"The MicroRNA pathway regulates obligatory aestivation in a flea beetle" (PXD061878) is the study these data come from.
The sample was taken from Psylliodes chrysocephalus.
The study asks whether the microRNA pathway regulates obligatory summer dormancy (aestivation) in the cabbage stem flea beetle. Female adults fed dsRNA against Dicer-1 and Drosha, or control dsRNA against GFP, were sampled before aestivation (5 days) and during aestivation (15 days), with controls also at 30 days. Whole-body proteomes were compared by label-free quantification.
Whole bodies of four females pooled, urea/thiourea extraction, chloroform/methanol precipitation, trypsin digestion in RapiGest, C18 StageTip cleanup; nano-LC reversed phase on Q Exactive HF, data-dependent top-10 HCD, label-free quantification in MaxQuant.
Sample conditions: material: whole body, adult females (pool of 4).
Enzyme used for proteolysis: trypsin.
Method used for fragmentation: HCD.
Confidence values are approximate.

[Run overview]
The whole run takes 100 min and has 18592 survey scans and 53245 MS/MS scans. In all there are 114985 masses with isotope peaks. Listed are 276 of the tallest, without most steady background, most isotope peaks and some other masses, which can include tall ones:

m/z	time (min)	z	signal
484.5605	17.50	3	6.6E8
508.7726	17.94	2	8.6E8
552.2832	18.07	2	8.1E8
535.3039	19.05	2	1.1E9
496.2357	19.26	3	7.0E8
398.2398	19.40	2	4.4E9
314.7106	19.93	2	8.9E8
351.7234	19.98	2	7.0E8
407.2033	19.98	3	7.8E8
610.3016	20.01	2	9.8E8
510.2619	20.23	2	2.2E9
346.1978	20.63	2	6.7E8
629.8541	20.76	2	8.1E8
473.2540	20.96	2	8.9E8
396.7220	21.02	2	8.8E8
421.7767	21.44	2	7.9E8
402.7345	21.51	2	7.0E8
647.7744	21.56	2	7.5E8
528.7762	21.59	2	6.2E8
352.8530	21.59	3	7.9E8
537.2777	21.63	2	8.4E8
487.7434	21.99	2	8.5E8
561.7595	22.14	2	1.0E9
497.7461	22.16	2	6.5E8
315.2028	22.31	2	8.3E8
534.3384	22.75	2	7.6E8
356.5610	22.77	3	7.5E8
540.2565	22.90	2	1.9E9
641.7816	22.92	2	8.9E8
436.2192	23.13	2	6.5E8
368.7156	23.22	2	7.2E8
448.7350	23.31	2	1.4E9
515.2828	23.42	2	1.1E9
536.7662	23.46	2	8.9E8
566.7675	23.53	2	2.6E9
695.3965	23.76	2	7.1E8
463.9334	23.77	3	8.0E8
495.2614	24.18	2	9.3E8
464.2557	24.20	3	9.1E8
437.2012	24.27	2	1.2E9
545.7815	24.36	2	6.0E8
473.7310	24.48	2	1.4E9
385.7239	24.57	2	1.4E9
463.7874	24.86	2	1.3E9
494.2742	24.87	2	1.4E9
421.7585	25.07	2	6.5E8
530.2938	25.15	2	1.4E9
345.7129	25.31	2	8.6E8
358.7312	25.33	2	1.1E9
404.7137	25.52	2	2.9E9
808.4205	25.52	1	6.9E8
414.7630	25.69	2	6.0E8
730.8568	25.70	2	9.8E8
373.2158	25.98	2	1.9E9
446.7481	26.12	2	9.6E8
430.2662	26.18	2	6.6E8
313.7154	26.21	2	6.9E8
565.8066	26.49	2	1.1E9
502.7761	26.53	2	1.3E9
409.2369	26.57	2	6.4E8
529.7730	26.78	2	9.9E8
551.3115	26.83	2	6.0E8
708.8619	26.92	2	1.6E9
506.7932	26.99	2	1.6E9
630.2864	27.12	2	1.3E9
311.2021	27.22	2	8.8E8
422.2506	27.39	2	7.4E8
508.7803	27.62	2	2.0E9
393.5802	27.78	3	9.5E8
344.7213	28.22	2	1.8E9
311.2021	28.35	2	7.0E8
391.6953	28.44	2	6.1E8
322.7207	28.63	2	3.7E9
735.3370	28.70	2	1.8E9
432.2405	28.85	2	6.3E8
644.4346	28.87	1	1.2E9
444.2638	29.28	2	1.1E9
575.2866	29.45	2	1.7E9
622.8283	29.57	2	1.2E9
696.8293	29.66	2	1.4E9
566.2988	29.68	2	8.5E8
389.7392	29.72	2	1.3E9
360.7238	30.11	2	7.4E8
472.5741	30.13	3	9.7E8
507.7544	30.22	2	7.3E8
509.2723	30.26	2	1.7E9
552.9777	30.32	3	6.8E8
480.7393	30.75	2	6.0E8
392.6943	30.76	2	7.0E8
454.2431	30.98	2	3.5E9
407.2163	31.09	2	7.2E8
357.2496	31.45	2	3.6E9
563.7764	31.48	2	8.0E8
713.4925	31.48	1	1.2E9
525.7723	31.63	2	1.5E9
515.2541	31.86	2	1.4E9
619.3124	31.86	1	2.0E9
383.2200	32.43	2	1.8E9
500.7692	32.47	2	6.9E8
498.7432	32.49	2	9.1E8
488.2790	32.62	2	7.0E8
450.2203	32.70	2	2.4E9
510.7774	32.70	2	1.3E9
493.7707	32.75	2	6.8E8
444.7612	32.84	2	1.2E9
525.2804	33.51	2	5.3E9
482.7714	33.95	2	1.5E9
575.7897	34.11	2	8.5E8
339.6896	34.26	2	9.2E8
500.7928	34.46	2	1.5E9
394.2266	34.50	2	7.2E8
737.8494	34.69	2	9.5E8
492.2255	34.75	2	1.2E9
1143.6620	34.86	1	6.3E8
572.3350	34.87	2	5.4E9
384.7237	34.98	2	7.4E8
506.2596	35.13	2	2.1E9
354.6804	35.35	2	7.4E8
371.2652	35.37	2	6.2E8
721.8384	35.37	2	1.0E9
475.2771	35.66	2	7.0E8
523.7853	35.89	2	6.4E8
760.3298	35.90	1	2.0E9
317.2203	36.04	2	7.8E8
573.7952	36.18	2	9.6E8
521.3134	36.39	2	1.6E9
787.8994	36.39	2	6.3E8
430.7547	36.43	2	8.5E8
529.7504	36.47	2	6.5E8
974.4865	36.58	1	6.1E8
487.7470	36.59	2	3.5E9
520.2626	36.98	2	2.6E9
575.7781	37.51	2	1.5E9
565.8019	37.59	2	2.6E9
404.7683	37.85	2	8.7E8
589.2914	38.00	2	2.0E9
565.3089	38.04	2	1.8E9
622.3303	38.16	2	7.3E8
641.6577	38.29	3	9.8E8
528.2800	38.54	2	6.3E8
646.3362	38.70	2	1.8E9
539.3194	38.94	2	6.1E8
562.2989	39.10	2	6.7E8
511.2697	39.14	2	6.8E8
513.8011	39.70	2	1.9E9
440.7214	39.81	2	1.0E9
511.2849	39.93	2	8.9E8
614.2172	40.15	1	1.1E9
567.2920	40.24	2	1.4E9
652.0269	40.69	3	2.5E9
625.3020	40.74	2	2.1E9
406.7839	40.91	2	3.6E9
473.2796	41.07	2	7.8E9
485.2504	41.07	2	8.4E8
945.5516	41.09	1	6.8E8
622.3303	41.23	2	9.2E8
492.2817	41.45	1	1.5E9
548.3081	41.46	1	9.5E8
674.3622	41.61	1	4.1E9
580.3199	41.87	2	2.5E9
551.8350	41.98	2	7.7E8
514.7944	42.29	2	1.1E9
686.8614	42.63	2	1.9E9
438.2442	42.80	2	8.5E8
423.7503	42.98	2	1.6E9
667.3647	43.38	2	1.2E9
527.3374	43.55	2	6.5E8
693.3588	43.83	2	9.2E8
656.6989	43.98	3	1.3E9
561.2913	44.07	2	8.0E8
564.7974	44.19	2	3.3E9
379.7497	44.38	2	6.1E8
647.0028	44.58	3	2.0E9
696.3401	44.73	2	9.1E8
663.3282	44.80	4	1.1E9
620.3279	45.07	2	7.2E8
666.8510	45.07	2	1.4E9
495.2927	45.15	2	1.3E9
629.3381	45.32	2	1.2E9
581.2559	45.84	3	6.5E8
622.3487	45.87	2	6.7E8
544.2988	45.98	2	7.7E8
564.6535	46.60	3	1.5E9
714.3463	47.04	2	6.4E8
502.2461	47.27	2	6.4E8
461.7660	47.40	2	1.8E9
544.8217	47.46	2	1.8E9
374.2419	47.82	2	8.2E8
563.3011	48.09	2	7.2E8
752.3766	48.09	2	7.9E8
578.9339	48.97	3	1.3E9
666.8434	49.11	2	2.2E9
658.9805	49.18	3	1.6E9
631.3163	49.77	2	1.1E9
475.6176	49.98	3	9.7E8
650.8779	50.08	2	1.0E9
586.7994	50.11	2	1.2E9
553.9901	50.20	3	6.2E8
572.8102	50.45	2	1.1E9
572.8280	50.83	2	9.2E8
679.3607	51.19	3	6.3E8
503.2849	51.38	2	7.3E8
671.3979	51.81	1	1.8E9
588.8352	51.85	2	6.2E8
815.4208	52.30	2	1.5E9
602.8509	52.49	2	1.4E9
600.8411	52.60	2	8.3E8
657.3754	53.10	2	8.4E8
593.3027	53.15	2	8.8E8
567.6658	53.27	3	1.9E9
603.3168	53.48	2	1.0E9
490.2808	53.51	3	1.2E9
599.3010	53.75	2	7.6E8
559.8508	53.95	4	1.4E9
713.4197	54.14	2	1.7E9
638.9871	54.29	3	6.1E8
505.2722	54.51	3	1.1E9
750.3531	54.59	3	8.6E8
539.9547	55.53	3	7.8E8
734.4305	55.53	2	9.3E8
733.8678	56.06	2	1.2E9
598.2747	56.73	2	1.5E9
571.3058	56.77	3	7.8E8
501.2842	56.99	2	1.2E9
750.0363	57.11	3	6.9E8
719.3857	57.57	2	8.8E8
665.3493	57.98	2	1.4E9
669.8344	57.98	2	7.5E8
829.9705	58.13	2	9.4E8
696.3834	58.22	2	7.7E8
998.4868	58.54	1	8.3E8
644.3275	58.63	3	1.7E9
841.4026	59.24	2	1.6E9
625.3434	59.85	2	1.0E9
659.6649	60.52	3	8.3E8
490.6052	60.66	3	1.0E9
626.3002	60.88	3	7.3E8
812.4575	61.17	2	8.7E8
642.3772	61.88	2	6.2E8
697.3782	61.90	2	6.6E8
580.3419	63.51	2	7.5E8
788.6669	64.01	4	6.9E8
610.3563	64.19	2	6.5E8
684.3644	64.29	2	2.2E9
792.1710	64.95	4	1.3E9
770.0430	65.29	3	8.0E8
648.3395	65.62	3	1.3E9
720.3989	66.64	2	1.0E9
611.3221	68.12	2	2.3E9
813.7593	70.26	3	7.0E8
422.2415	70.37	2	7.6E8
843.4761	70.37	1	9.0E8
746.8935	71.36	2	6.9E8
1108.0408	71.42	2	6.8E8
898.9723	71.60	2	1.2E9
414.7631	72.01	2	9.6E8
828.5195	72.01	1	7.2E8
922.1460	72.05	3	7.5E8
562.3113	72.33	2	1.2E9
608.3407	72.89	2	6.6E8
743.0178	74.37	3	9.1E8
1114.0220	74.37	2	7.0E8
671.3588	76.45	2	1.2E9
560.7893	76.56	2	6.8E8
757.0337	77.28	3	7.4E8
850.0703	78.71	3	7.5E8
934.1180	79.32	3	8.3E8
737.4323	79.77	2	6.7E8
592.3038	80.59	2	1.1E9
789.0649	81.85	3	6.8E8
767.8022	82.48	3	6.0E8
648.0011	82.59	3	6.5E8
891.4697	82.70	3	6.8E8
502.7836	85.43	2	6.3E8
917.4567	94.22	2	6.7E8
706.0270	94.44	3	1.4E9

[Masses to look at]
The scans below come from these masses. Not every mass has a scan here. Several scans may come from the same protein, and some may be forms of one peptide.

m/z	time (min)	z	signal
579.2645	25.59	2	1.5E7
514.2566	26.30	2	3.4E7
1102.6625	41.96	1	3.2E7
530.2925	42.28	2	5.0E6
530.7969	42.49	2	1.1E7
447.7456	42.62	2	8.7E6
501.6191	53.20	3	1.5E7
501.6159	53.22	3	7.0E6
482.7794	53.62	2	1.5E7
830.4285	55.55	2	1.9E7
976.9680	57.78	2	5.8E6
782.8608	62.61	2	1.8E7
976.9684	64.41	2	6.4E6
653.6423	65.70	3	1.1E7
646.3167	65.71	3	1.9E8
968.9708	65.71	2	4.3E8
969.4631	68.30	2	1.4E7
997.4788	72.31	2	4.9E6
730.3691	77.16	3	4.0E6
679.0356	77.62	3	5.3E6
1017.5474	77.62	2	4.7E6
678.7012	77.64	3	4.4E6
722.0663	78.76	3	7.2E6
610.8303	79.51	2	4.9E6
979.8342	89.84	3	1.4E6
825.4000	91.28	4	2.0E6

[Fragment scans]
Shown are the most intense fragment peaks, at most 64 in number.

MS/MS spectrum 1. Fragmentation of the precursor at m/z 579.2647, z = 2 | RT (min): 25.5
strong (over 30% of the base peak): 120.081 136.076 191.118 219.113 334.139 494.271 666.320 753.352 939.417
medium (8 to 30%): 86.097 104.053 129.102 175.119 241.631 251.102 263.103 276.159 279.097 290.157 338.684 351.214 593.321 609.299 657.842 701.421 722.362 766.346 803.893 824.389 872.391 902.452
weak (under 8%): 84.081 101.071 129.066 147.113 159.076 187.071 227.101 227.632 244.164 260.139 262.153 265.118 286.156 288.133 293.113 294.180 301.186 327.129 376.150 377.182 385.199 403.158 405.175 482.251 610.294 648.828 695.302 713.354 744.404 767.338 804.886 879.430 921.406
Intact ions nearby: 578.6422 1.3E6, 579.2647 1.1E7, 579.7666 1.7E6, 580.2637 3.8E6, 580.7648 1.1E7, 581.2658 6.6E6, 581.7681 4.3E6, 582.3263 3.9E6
Peak assignments:
86.097  imm L/I
136.076  imm Y
175.119  y1
251.102  a2
279.097  b2
766.346  y7
879.430  y8
Top hit: DYIADNAGYR
Estimated confidence: 45%
From: Cuticle protein (PSYICH_LOCUS5410, A0A9P0CRG1), if the peptide is right

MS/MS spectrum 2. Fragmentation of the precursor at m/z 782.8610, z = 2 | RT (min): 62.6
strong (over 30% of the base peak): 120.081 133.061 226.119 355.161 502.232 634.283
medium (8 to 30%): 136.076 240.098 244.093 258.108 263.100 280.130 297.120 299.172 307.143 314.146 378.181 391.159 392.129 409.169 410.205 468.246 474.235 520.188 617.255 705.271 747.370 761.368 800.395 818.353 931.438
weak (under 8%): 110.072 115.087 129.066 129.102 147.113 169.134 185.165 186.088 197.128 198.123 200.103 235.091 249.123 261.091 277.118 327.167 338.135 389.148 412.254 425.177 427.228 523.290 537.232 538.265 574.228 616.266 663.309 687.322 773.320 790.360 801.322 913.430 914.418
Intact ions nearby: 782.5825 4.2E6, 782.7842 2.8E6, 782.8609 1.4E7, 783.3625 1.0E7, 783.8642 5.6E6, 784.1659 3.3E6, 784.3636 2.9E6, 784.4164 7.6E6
Peak assignments:
120.081  imm F
133.061  y1
186.088  internal-QG
198.123  internal-PQ-CO
226.119  internal-PQ
235.091  a2
240.098  internal-EQ-H2O
249.123  internal-EF-CO
258.108  internal-EQ
261.091  internal-ME
263.100  y2-NH3
277.118  internal-EF
280.130  y2
299.172  internal-GQI
314.146  internal-QGQ
355.161  internal-PQE
389.148  internal-MEQ
391.159  y3-H2O
392.129  b3
409.169  y3
412.254  internal-GQIL
427.228  internal-QGQI
468.246  internal-LPQE
502.232  internal-PQEF
520.188  b4
537.232  y4
617.255  y5-NH3
634.283  y5
705.271  b6
747.370  y6
790.360  a7
801.322  b7-NH3
818.353  b7
913.430  b8-H2O
914.418  b8-NH3
931.438  b8
Top hit: MMEQGQILPQEFN
Estimated confidence: 99%
From: Uncharacterized protein (PSYICH_LOCUS1754, A0A9P0CJC7)

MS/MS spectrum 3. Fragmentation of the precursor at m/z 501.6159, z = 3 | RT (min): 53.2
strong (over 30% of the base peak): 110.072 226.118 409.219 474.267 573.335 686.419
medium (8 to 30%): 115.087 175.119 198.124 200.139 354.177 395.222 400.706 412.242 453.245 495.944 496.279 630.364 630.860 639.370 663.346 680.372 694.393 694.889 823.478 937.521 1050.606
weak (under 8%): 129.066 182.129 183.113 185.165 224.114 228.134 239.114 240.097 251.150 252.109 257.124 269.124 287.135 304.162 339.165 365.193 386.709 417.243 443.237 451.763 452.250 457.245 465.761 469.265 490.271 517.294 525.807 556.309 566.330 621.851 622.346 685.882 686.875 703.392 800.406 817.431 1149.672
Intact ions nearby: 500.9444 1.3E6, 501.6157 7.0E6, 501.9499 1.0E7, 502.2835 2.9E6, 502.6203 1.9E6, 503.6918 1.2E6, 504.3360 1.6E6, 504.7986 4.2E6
Peak assignments:
110.072  imm H
175.119  y1
198.124  a2
200.139  internal-QV-CO
224.114  internal-NH-CO
226.118  b2
228.134  internal-QV
251.150  internal-HL
252.109  internal-NH
257.124  internal-QQ
287.135  y2-NH3
304.162  y2
354.177  b3
365.193  internal-LNH
400.706  b7-NH3²⁺
409.219  b7²⁺
412.242  y7²⁺
417.243  y3
453.245  b4
457.245  y4-NH3
465.761  b8²⁺
469.265  y8²⁺
474.267  y4
495.944  precursor-NH3³⁺
496.279  precursor-NH3³⁺ iso1
517.294  y9-NH3²⁺
525.807  y9²⁺
556.309  y5-NH3
566.330  b5
573.335  y5
630.364  y11-H2O²⁺
630.860  y11-NH3²⁺
639.370  y11²⁺
663.346  b6-NH3
680.372  b6
686.419  y6
694.393  y12-H2O²⁺
694.889  y12-NH3²⁺
703.392  y12²⁺
800.406  b7-NH3
817.431  b7
823.478  y7
937.521  y8
1050.606  y9
1149.672  y10
Top hit: PQQVLNHLVGLER
Estimated confidence: 90%
From: Uncharacterized protein (PSYICH_LOCUS1754, A0A9P0CJC7)

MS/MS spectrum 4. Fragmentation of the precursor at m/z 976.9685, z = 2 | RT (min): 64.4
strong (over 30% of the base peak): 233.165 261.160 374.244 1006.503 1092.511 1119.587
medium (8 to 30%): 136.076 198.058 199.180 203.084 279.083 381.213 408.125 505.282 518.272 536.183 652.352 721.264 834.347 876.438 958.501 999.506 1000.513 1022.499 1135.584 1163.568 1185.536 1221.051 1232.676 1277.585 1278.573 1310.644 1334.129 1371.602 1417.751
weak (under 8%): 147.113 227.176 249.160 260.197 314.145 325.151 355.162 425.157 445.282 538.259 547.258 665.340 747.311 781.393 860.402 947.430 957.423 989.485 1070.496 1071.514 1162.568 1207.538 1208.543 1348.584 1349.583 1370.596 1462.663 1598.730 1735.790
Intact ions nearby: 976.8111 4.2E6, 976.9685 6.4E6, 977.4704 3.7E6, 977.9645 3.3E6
Peak assignments:
147.113  y1
260.197  y2
279.083  b2
314.145  internal-QGQ
355.162  internal-PQE
408.125  b3
505.282  y4
536.183  b4
652.352  y5
721.264  b6
747.311  internal-PQEFNM
781.393  y6
834.347  b7
947.430  b8
989.485  y8-NH3
1006.503  y8
1119.587  y9
1232.676  y10
1417.751  y12
Top hit: MM[Oxidation]EQGQILPQEFNMLK
Estimated confidence: 60%
Could also be: M[Oxidation]MEQGQILPQEFNMLK (prob. 40%)
These differ only in where the modification sits.
From: Uncharacterized protein (PSYICH_LOCUS1754, A0A9P0CJC7)

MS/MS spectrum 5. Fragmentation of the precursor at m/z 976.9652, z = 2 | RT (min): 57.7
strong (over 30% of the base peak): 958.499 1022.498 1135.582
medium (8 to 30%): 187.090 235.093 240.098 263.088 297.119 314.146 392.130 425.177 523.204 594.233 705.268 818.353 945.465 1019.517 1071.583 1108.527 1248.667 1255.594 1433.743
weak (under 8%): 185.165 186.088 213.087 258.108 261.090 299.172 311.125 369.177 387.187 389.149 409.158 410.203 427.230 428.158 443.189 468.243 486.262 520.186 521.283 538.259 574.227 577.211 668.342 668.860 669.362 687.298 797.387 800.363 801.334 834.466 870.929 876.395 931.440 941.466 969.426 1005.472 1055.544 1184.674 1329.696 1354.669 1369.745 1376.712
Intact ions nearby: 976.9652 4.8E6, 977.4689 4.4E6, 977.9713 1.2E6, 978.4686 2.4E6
Compared with scan 2, the neutral mass is about 388.21 Da heavier. Recurring here: that scan's b3, b4, b6, b7 and b8. Moved by the same mass: scan 2's y2 to 668.342 (y5 here), y3 to 797.387 (y6 here), y5 to 1022.498 (y8 here), y6 to 1135.582 (y9 here).
Peak assignments:
186.088  internal-QG
235.093  a2
240.098  internal-EQ-H2O
258.108  internal-EQ
261.090  internal-ME
263.088  b2
299.172  internal-GQI
314.146  internal-QGQ
389.149  internal-MEQ
392.130  b3
427.230  internal-QGQI
443.189  internal-EQGQ
468.243  internal-LPQE
520.186  b4
577.211  b5
668.342  y5
705.268  b6
797.387  y6
801.334  b7-NH3
818.353  b7
931.440  b8
958.499  y8-CH4SO
1005.472  y8-NH3
1022.498  y8
1071.583  y9-CH4SO
1135.582  y9
1184.674  y10-CH4SO
1248.667  y10
1369.745  y12-CH4SO
1376.712  y11
1433.743  y12
Top hit: MMEQGQILPQEFNM[Oxidation]LK
Estimated confidence: 99%
From: Uncharacterized protein (PSYICH_LOCUS1754, A0A9P0CJC7)

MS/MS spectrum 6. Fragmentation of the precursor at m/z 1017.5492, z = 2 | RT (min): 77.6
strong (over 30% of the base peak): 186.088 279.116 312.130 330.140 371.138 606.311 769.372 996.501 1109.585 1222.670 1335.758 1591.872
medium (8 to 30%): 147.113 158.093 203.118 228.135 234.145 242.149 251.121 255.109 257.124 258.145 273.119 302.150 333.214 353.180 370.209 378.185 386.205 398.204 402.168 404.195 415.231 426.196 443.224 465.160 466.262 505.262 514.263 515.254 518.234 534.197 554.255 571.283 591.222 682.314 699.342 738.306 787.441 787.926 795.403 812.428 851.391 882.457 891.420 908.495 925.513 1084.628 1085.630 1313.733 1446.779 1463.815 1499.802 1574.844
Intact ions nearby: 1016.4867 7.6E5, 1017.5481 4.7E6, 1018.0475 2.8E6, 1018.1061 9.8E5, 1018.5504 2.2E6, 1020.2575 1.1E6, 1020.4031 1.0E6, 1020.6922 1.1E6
Peak assignments:
147.113  y1
158.093  a2
186.088  b2
228.135  internal-IN
234.145  y2
242.149  internal-IQ
255.109  b3-H2O
257.124  internal-QQ
258.145  internal-SGI
273.119  b3
312.130  b4-H2O
330.140  b4
333.214  y3
370.209  internal-IQQ
386.205  internal-SGIQ
415.231  a5
426.196  b5-NH3
443.224  b5
505.262  y5
554.255  b6-NH3
571.283  b6
606.311  y6
682.314  b7-NH3
699.342  b7
769.372  y7
787.441  y14-H2O²⁺
787.926  y14-NH3²⁺
795.403  b8-NH3
812.428  b8
882.457  y8
925.513  b9
996.501  y9
1109.585  y10
1222.670  y11
1335.758  y12
1446.779  y13-NH3
1463.815  y13
1574.844  y14-NH3
1591.872  y14
Top hit: NASGIQQILINIYTGDVSK
Estimated confidence: 99%
From: Putative hydroxypyruvate isomerase (PSYICH_LOCUS4143, A0A9P0CNW0)

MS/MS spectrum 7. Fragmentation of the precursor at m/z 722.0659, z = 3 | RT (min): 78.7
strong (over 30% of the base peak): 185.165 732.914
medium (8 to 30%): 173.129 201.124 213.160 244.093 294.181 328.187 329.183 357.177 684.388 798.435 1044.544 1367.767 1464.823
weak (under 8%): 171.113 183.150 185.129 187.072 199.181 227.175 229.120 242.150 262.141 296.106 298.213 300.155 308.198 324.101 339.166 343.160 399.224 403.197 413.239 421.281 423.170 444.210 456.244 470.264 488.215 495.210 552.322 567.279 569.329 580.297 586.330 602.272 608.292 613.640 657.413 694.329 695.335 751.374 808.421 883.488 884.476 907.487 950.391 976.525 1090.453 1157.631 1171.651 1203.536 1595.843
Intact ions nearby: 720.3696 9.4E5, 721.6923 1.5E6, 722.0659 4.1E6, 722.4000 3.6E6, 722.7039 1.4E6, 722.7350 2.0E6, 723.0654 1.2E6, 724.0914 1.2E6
Peak assignments:
171.113  internal-GI
185.165  a2
187.072  internal-DA
199.181  internal-LL-CO
201.124  internal-LD-CO
213.160  b2
227.175  internal-LL
229.120  internal-LD
242.150  internal-LQ
244.093  internal-DAG
294.181  y2
300.155  internal-LDA
308.198  internal-PPL
328.187  b3
339.166  y6-H2O²⁺
357.177  internal-LDAG
399.224  b4
421.281  internal-PPLL
456.244  b5
567.279  y5
569.329  b6
657.413  internal-PPLLHV
684.388  y12²⁺
695.335  y6
732.914  y13²⁺
798.435  y14²⁺
808.421  y7
883.488  y16²⁺
907.487  y8
976.525  y18²⁺
1044.544  y9
1157.631  y10
1367.767  y12
1464.823  y13
Top hit: VLDAGIMPPLLHVLQTGDFK
Estimated confidence: 99%
From: Importin subunit alpha (PSYICH_LOCUS3533, A0A9P0CNH0)

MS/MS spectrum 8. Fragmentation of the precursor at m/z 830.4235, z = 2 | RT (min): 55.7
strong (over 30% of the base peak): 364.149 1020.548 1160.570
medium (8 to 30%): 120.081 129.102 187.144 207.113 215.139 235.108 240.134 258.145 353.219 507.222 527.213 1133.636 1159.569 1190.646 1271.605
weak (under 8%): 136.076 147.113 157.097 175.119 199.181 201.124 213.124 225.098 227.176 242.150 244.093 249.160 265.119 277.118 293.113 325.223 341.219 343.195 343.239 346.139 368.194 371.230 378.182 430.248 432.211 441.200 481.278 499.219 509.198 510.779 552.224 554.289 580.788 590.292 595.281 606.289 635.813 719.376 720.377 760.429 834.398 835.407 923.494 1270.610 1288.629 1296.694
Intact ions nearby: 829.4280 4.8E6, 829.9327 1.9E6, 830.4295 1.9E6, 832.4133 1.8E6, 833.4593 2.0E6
Peak assignments:
120.081  imm F
136.076  imm Y
175.119  y1
207.113  a2
235.108  b2
240.134  internal-ASV-H2O
258.145  internal-ASV
265.119  internal-EY-CO
277.118  internal-FE
293.113  internal-EY
346.139  b3-H2O
364.149  b3
371.230  internal-ASVI
499.219  a4
509.198  b4-H2O
510.779  y9²⁺
527.213  b4
760.429  y7
923.494  y8
1020.548  y9
1133.636  y10
1296.694  y11
Top hit: SFEYLPYSQASVIR
Estimated confidence: 99%
From: Protein mesh (PSYICH_LOCUS6866, A0A9P0CWR4)

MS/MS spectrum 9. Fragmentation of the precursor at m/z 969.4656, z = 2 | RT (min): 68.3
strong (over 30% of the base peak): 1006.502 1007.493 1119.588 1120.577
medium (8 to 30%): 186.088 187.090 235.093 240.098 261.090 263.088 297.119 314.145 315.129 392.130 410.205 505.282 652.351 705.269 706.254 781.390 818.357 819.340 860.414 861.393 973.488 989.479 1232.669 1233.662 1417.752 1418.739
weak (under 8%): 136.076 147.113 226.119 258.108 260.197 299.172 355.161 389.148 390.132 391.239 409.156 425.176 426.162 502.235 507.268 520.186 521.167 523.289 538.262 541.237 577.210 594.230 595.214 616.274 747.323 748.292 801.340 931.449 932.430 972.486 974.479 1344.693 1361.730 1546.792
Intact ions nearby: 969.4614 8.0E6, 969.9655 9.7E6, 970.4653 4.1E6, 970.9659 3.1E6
Compared with scan 5, the neutral mass is about 15.00 Da lighter. The peaks in common include scan 5's b2, b3, b4, b5, b6, b7 and b8. Moved by the same mass: scan 5's y8 to 1007.493, y9 to 1120.577, y10 to 1233.662, y11 to 1361.730, y12 to 1418.739.
Peak assignments:
147.113  y1
186.088  internal-QG
235.093  a2
240.098  internal-EQ-H2O
258.108  internal-EQ
260.197  y2
261.090  internal-ME
263.088  b2
297.119  internal-EQG-H2O
299.172  internal-GQI
314.145  internal-QGQ
315.129  internal-EQG
389.148  internal-MEQ
391.239  y3
392.130  b3
505.282  y4
520.186  b4
577.210  b5
652.351  y5
705.269  b6
781.390  y6
801.340  b7-NH3
818.357  b7
931.449  b8
989.479  y8-H2O
1007.493  y8
1120.577  y9
1233.662  y10
1344.693  y11-NH3
1361.730  y11
1418.739  y12
1546.792  y13
Top hit: MMEQGQILPQ[Deamidated]EFNMLK
Estimated confidence: 60%
Could also be: MMEQGQ[Deamidated]ILPQEFNMLK (prob. 30%)
These differ only in where the modification sits.
From: Uncharacterized protein (PSYICH_LOCUS1754, A0A9P0CJC7)

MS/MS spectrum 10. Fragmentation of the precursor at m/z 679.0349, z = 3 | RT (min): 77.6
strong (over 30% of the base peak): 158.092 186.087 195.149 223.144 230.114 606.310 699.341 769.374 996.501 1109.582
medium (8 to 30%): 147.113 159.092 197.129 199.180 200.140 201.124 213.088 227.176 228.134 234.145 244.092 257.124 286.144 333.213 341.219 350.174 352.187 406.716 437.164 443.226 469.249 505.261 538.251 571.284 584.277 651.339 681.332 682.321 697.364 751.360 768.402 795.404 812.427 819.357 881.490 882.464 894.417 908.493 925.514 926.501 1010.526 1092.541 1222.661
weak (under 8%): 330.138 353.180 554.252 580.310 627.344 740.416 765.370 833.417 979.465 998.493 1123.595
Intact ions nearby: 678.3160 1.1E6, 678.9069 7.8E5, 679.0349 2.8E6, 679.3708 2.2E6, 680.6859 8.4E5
Peak assignments:
147.113  y1
158.092  a2
186.087  b2
199.180  internal-IL-CO
200.140  internal-IN-CO
227.176  internal-IL
228.134  internal-IN
234.145  y2
257.124  internal-QQ
330.138  b4
333.213  y3
341.219  internal-LIN
437.164  internal-YTGD
443.226  b5
505.261  y5
554.252  b6-NH3
571.284  b6
606.310  y6
681.332  b7-H2O
682.321  b7-NH3
699.341  b7
751.360  y7-H2O
769.374  y7
795.404  b8-NH3
812.427  b8
881.490  y16²⁺
882.464  y8
925.514  b9
979.465  y9-NH3
996.501  y9
1109.582  y10
1222.661  y11
Top hit: NASGIQQILINIYTGDVSK picked at isotope +1
Estimated confidence: 99%
From: Putative hydroxypyruvate isomerase (PSYICH_LOCUS4143, A0A9P0CNW0)

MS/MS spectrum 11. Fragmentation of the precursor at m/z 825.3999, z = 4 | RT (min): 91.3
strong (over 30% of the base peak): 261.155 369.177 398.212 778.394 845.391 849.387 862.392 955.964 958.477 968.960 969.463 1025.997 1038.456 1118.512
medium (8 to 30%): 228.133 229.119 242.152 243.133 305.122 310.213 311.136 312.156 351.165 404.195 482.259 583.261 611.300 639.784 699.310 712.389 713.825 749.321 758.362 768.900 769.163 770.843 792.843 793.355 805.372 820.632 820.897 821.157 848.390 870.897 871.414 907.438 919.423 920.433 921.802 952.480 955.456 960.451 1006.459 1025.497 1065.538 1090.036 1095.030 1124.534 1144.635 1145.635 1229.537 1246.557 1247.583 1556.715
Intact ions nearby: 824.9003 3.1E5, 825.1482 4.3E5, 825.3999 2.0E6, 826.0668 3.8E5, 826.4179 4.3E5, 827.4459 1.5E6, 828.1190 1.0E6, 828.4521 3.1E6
Peak assignments: no ion series assigned
Top hit: no confident match

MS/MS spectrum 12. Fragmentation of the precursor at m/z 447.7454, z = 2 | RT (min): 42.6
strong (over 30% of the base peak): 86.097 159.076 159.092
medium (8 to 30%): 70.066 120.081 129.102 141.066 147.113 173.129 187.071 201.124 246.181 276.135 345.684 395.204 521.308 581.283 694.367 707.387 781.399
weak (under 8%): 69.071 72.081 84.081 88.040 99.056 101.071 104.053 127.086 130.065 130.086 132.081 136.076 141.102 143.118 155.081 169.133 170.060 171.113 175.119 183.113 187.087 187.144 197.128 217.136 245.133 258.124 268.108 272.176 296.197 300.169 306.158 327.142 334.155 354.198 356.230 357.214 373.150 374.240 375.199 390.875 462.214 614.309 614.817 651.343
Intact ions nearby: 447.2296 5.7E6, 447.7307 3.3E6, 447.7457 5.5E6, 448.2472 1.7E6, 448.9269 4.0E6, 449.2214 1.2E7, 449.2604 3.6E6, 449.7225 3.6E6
Peak assignments:
86.097  imm L/I
136.076  imm Y
159.092  imm W
173.129  a2
175.119  y1
183.113  b2-H2O
201.124  b2
272.176  internal-LW-CO
296.197  b3-H2O
300.169  internal-LW
395.204  y3
581.283  y4
694.367  y5
781.399  y6
Top hit: ISLWGYR
Estimated confidence: 95%
From: Protein mesh (PSYICH_LOCUS6866, A0A9P0CWR4)
Likely also present: DAWFQVK (2+, m/z 447.23): y1 147.113, b2 187.071, y2 246.181, b3 373.150, y3 374.240, y4 521.308, y5 707.387

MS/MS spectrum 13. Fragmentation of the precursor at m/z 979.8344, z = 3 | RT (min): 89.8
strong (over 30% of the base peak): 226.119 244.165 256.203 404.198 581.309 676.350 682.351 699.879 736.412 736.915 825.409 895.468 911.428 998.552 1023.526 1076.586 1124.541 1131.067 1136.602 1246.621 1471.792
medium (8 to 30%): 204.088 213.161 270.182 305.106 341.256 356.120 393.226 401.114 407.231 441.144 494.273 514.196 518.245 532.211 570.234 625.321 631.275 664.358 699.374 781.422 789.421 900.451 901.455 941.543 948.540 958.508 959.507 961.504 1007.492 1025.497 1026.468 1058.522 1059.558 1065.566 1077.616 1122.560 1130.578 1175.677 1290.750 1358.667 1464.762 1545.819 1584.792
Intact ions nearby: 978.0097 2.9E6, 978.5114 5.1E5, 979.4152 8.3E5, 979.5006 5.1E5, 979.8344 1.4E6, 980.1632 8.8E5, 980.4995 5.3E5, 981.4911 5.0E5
Peak assignments:
244.165  y2
401.114  b3-H2O
407.231  y3
514.196  b4-H2O
532.211  b4
631.275  b5
736.412  y13²⁺
736.915  y13²⁺ iso1
948.540  y8
1058.522  b9
1059.558  y9-NH3
1076.586  y9
1175.677  y10
1471.792  y13
Top hit: EEC[Carbamidomethyl]IVLSNLFC[Carbamidomethyl]TPQAVQTVLDLYPK
Estimated confidence: 90%
From: Uracil phosphoribosyltransferase homolog (PSYICH_LOCUS8880, A0A9P0D066)

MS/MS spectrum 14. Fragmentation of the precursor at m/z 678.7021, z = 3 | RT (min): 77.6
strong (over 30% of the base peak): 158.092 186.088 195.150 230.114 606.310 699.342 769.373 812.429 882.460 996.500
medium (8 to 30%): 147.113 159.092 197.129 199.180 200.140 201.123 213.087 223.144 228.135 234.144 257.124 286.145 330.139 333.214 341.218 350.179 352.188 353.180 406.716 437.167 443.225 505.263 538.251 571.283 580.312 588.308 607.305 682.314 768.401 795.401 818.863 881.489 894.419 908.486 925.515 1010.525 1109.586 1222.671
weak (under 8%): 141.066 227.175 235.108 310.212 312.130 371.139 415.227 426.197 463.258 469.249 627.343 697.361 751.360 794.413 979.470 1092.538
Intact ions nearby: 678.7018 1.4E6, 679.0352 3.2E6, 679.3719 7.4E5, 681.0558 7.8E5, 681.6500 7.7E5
Same neutral mass as scan 6, in a different charge state and at about the same time. Shared peaks include scan 6's y3, y5, y6, y7, y8, y9, y10 and y11.
Peak assignments:
147.113  y1
158.092  a2
186.088  b2
199.180  internal-IL-CO
200.140  internal-IN-CO
227.175  internal-IL
228.135  internal-IN
234.144  y2
257.124  internal-QQ
312.130  b4-H2O
330.139  b4
333.214  y3
341.218  internal-LIN
415.227  a5
426.197  b5-NH3
437.167  internal-YTGD
443.225  b5
505.263  y5
571.283  b6
606.310  y6
682.314  b7-NH3
699.342  b7
751.360  y7-H2O
769.373  y7
794.413  b8-H2O
795.401  b8-NH3
812.429  b8
881.489  y16²⁺
882.460  y8
908.486  b9-NH3
925.515  b9
979.470  y9-NH3
996.500  y9
1109.586  y10
1222.671  y11
Top hit: NASGIQQILINIYTGDVSK
Estimated confidence: 99%
From: Putative hydroxypyruvate isomerase (PSYICH_LOCUS4143, A0A9P0CNW0)

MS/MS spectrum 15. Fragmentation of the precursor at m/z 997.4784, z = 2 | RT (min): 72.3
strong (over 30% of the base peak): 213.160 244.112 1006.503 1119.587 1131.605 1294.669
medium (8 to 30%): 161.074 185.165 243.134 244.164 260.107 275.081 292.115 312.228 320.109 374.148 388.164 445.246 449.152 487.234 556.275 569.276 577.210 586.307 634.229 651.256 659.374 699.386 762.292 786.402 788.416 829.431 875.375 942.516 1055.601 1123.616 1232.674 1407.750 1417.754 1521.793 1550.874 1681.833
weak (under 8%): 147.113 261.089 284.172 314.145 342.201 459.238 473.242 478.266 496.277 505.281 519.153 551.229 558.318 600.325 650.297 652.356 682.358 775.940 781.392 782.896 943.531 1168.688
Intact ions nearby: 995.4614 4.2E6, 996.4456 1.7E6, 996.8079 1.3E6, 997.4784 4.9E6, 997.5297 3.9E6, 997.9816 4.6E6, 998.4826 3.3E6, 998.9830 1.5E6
Peak assignments:
147.113  y1
161.074  a1
292.115  a2
314.145  internal-QGQ
320.109  b2
449.152  b3
505.281  y4
577.210  b4
634.229  b5
762.292  b6
781.392  y6
875.375  b7
1006.503  y8
1119.587  y9
1232.674  y10
1417.754  y12
Top hit: [Carbamidomethyl]-MMEQGQILPQEFNMLK
Estimated confidence: 75%
From: Uncharacterized protein (PSYICH_LOCUS1754, A0A9P0CJC7), if the peptide is right

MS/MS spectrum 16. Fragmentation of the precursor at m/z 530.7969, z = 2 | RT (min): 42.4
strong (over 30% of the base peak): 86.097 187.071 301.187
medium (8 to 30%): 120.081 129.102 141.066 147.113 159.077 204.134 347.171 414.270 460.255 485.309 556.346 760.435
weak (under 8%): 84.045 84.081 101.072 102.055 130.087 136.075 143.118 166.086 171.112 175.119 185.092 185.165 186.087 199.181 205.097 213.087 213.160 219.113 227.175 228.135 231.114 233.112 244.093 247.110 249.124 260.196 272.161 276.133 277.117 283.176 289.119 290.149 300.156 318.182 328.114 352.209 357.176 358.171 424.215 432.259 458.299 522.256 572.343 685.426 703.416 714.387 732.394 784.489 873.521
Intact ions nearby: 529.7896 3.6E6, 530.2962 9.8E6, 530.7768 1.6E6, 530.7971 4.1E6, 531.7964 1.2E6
Peak assignments:
84.045  imm E-H2O
84.081  imm K-NH3
86.097  imm L/I
102.055  imm E
120.081  imm F
129.102  y1-H2O
130.087  y1-NH3
143.118  internal-LG-CO
147.113  y1
159.077  a2
171.112  internal-LG
187.071  b2
204.134  y2
205.097  internal-GF
219.113  internal-FA
272.161  a3
276.133  internal-GFA
283.176  y3-H2O
290.149  internal-FAA
300.156  b3
301.187  y3
318.182  internal-LGF
347.171  internal-GFAA
352.209  y7²⁺
357.176  b4
414.270  y4
485.309  y5
556.346  y6
703.416  y7
760.435  y8
873.521  y9
Top hit: GELGFAALPGK picked at isotope +1
Estimated confidence: 99%
From: Putative hydroxypyruvate isomerase (PSYICH_LOCUS4143, A0A9P0CNW0)

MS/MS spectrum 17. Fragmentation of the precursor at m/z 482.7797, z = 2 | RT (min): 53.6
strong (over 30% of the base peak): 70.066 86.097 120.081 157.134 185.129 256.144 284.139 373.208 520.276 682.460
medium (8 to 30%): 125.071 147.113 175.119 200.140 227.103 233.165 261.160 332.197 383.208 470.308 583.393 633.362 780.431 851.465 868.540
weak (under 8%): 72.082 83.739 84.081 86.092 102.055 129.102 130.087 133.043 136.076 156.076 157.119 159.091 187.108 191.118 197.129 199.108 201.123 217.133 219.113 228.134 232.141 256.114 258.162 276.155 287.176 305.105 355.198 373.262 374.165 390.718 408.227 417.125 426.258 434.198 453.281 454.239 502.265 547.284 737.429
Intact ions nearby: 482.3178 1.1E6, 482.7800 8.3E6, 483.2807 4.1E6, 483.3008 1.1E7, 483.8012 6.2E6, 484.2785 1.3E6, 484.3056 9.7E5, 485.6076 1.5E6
Peak assignments:
70.066  imm P
84.081  imm K-NH3
86.097  imm L/I
102.055  imm E
120.081  imm F
129.102  y1-H2O
130.087  y1-NH3
147.113  y1
157.134  a2
185.129  b2
191.118  internal-AF-CO
199.108  internal-PE-CO
219.113  internal-AF
227.103  internal-PE
233.165  internal-FL-CO
261.160  internal-FL
276.155  y2
332.197  b3
355.198  y3-H2O
373.208  y3
390.718  y6²⁺
408.227  internal-FLF
502.265  y4-H2O
520.276  y4
633.362  y5
780.431  y6
851.465  y7
Top hit: LAFLFPEK
Estimated confidence: 99%
From: Putative hydroxypyruvate isomerase (PSYICH_LOCUS4143, A0A9P0CNW0)

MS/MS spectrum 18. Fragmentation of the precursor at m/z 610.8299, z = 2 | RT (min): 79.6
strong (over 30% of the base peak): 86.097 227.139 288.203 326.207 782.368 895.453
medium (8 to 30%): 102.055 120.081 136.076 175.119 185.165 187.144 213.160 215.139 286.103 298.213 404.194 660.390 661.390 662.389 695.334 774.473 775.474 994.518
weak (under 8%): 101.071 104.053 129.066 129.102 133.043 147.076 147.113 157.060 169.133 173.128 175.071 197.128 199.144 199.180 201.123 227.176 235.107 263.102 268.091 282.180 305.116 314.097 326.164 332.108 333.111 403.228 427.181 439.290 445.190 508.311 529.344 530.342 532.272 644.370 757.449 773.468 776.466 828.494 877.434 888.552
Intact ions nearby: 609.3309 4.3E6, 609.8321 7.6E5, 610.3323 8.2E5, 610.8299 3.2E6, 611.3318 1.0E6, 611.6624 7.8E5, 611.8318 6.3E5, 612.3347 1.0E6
Peak assignments:
86.097  imm L/I
102.055  imm E
136.076  imm Y
173.128  internal-LS-CO
175.119  y1
185.165  internal-IV-CO
199.144  a2
201.123  internal-LS
213.160  internal-IV
227.139  b2
288.203  y2
298.213  a3
326.207  b3
403.228  y3
439.290  b4
508.311  b5-H2O
532.272  y4
695.334  y5
782.368  y6
877.434  y7-H2O
895.453  y7
994.518  y8
Top hit: [Acetyl]-AIVLSYEDLR
Estimated confidence: 99%
From: Golgi SNAP receptor complex member 1 (PSYICH_LOCUS15405, A0A9P0D684)

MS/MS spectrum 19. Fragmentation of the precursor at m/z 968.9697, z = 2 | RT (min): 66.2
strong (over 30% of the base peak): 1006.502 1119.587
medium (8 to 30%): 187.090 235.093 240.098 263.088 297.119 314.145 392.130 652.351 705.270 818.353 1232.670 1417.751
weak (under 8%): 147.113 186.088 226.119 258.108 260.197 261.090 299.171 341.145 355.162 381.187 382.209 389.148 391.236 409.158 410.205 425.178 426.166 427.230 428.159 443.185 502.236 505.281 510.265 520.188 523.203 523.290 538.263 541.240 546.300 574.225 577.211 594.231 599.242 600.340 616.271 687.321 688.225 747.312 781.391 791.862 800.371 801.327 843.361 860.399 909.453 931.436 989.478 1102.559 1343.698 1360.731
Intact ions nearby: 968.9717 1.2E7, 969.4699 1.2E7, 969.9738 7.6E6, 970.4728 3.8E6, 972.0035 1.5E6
Compared with scan 5, this peptide measures about 15.99 Da lighter. Shared peaks include that scan's b2, b3, b4, b5, b6, b7 and b8. Shifted by that mass: that scan's y5 to 652.351, y6 to 781.391, y8 to 1006.502, y9 to 1119.587, y10 to 1232.670.
Peak assignments:
147.113  y1
186.088  internal-QG
226.119  internal-PQ
235.093  a2
240.098  internal-EQ-H2O
258.108  internal-EQ
260.197  y2
261.090  internal-ME
263.088  b2
299.171  internal-GQI
314.145  internal-QGQ
355.162  internal-PQE
389.148  internal-MEQ
391.236  y3
392.130  b3
427.230  internal-QGQI
443.185  internal-EQGQ
505.281  y4
520.188  b4
577.211  b5
616.271  internal-PQEFN
652.351  y5
705.270  b6
747.312  internal-PQEFNM
781.391  y6
801.327  b7-NH3
818.353  b7
909.453  y7
931.436  b8
989.478  y8-NH3
1006.502  y8
1102.559  y9-NH3
1119.587  y9
1232.670  y10
1343.698  y11-NH3
1360.731  y11
1417.751  y12
Top hit: MMEQGQILPQEFNMLK
Estimated confidence: 99%
From: Uncharacterized protein (PSYICH_LOCUS1754, A0A9P0CJC7)

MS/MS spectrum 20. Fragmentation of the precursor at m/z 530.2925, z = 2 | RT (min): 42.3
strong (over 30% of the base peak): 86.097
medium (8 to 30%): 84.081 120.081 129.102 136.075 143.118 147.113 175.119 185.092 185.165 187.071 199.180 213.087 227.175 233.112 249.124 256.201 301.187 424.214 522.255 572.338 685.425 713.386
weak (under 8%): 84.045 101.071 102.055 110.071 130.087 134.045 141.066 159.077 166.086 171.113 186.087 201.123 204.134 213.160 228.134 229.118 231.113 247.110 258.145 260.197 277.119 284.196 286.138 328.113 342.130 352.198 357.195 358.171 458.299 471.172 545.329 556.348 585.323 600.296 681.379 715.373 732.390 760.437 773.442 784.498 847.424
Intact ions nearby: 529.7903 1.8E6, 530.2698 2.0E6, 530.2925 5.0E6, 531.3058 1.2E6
Peak assignments:
84.045  imm E-H2O
84.081  imm K-NH3
86.097  imm L/I
102.055  imm E
120.081  imm F
129.102  y1-H2O
130.087  y1-NH3
147.113  y1
159.077  a2
187.071  b2
204.134  y2
301.187  y3
556.348  y6
760.437  y8
Top hit: GELGFAALPGK
Estimated confidence: 70%
From: Putative hydroxypyruvate isomerase (PSYICH_LOCUS4143, A0A9P0CNW0), if the peptide is right

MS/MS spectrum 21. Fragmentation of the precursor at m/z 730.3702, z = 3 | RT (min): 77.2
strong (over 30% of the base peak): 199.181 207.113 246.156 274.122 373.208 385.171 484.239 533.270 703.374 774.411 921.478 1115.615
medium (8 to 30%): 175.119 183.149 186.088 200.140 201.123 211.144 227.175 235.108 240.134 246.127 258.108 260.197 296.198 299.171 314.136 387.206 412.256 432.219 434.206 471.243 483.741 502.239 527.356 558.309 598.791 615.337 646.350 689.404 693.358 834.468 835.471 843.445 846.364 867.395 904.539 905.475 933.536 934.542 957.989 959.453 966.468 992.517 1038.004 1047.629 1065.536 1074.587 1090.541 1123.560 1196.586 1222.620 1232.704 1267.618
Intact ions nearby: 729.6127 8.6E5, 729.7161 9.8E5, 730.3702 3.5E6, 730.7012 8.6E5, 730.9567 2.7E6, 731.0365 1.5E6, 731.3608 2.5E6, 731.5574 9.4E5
Peak assignments: no ion series assigned
Top hit: no confident match

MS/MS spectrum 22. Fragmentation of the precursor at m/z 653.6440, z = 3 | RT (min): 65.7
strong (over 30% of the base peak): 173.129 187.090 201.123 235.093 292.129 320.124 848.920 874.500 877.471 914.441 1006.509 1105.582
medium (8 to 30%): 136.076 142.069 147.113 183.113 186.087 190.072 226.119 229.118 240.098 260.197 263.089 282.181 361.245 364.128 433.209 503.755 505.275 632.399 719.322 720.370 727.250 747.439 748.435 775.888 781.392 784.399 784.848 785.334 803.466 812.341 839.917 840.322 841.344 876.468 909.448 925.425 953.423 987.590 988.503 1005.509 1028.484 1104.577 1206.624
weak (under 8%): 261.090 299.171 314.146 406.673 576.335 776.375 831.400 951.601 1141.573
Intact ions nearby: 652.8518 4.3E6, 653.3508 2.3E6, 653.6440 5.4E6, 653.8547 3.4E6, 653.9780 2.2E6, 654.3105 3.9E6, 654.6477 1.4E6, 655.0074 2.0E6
Peak assignments: no ion series assigned
Top hit: unknown

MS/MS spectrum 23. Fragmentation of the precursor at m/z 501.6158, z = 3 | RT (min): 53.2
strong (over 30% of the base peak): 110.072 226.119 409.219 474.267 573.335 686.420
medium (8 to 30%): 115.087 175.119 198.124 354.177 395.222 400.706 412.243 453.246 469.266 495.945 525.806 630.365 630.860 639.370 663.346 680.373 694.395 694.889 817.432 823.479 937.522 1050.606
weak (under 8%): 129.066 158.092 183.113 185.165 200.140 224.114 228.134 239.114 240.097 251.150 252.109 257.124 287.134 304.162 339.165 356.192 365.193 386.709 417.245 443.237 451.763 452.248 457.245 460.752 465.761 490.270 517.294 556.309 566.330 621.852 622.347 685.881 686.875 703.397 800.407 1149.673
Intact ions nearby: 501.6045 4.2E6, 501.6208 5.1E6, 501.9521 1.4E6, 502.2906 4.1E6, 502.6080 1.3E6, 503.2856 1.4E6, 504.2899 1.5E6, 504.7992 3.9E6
The same precursor as scan 3 and at about the same time. Recurring here: that scan's y7²⁺, y8, y8²⁺, y9, y9²⁺, y10, y11²⁺ and y12²⁺.
Peak assignments:
110.072  imm H
158.092  y1-NH3
175.119  y1
198.124  a2
200.140  internal-QV-CO
224.114  internal-NH-CO
226.119  b2
228.134  internal-QV
251.150  internal-HL
252.109  internal-NH
257.124  internal-QQ
287.134  y2-NH3
304.162  y2
354.177  b3
356.192  internal-QQV
365.193  internal-LNH
400.706  b7-NH3²⁺
409.219  b7²⁺
412.243  y7²⁺
417.245  y3
453.246  b4
457.245  y4-NH3
460.752  y8-NH3²⁺
465.761  b8²⁺
469.266  y8²⁺
474.267  y4
495.945  precursor-NH3³⁺
517.294  y9-NH3²⁺
525.806  y9²⁺
556.309  y5-NH3
566.330  b5
573.335  y5
630.365  y11-H2O²⁺
630.860  y11-NH3²⁺
639.370  y11²⁺
663.346  b6-NH3
680.373  b6
686.420  y6
694.395  y12-H2O²⁺
694.889  y12-NH3²⁺
703.397  y12²⁺
800.407  b7-NH3
817.432  b7
823.479  y7
937.522  y8
1050.606  y9
1149.673  y10
Top hit: PQQVLNHLVGLER
Estimated confidence: 90%
From: Uncharacterized protein (PSYICH_LOCUS1754, A0A9P0CJC7)

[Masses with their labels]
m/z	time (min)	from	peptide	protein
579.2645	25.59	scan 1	DYIADNAGYR (only a guess)	Cuticle protein (A0A9P0CRG1), if the peptide is right
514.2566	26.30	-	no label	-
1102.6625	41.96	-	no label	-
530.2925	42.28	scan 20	GELGFAALPGK (uncertain)	Putative hydroxypyruvate isomerase (A0A9P0CNW0), if the peptide is right
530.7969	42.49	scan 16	GELGFAALPGK picked at isotope +1	Putative hydroxypyruvate isomerase (A0A9P0CNW0)
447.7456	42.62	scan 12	ISLWGYR	Protein mesh (A0A9P0CWR4)
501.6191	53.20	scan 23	PQQVLNHLVGLER	Uncharacterized protein (A0A9P0CJC7)
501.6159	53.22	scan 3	PQQVLNHLVGLER	Uncharacterized protein (A0A9P0CJC7)
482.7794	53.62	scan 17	LAFLFPEK	Putative hydroxypyruvate isomerase (A0A9P0CNW0)
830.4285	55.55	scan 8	SFEYLPYSQASVIR	Protein mesh (A0A9P0CWR4)
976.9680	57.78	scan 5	MMEQGQILPQEFNM[Oxidation]LK	Uncharacterized protein (A0A9P0CJC7)
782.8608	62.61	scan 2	MMEQGQILPQEFN	Uncharacterized protein (A0A9P0CJC7)
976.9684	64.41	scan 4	MM[Oxidation]EQGQILPQEFNMLK (site uncertain)	Uncharacterized protein (A0A9P0CJC7)
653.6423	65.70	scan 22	no label	-
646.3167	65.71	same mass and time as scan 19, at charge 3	MMEQGQILPQEFNMLK	Uncharacterized protein (A0A9P0CJC7)
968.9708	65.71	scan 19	MMEQGQILPQEFNMLK	Uncharacterized protein (A0A9P0CJC7)
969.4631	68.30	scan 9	MMEQGQILPQ[Deamidated]EFNMLK (site uncertain)	Uncharacterized protein (A0A9P0CJC7)
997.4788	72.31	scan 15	[Carbamidomethyl]-MMEQGQILPQEFNMLK (uncertain)	Uncharacterized protein (A0A9P0CJC7), if the peptide is right
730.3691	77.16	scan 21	no label	-
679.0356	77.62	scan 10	NASGIQQILINIYTGDVSK picked at isotope +1	Putative hydroxypyruvate isomerase (A0A9P0CNW0)
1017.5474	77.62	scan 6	NASGIQQILINIYTGDVSK	Putative hydroxypyruvate isomerase (A0A9P0CNW0)
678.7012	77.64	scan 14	NASGIQQILINIYTGDVSK	Putative hydroxypyruvate isomerase (A0A9P0CNW0)
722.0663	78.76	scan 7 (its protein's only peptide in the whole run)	VLDAGIMPPLLHVLQTGDFK	Importin subunit alpha (A0A9P0CNH0) (rests on one peptide)
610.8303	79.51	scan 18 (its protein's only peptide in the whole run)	[Acetyl]-AIVLSYEDLR	Golgi SNAP receptor complex member 1 (A0A9P0D684) (rests on one peptide)
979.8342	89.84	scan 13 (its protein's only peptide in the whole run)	EEC[Carbamidomethyl]IVLSNLFC[Carbamidomethyl]TPQAVQTVLDLYPK	Uracil phosphoribosyltransferase homolog (A0A9P0D066) (rests on one peptide)
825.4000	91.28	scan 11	no label	-

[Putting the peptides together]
- Scans 2, 3, 4, 5, 9, 19 and 23: 3 peptides of Uncharacterized protein (PSYICH_LOCUS1754, A0A9P0CJC7). These scans cover residues 425-453 of its 466 residues. Scan 15 may belong here too.
- Scans 6, 10, 14, 16 and 17: 3 peptides of Putative hydroxypyruvate isomerase (PSYICH_LOCUS4143, A0A9P0CNW0). These scans cover residues 49-56 and 91-120 of its 302 residues. Scan 20 may belong here too.
- Scans 8 and 12: 2 peptides of Protein mesh (PSYICH_LOCUS6866, A0A9P0CWR4). These scans cover residues 258-271 and 434-440 of its 1251 residues.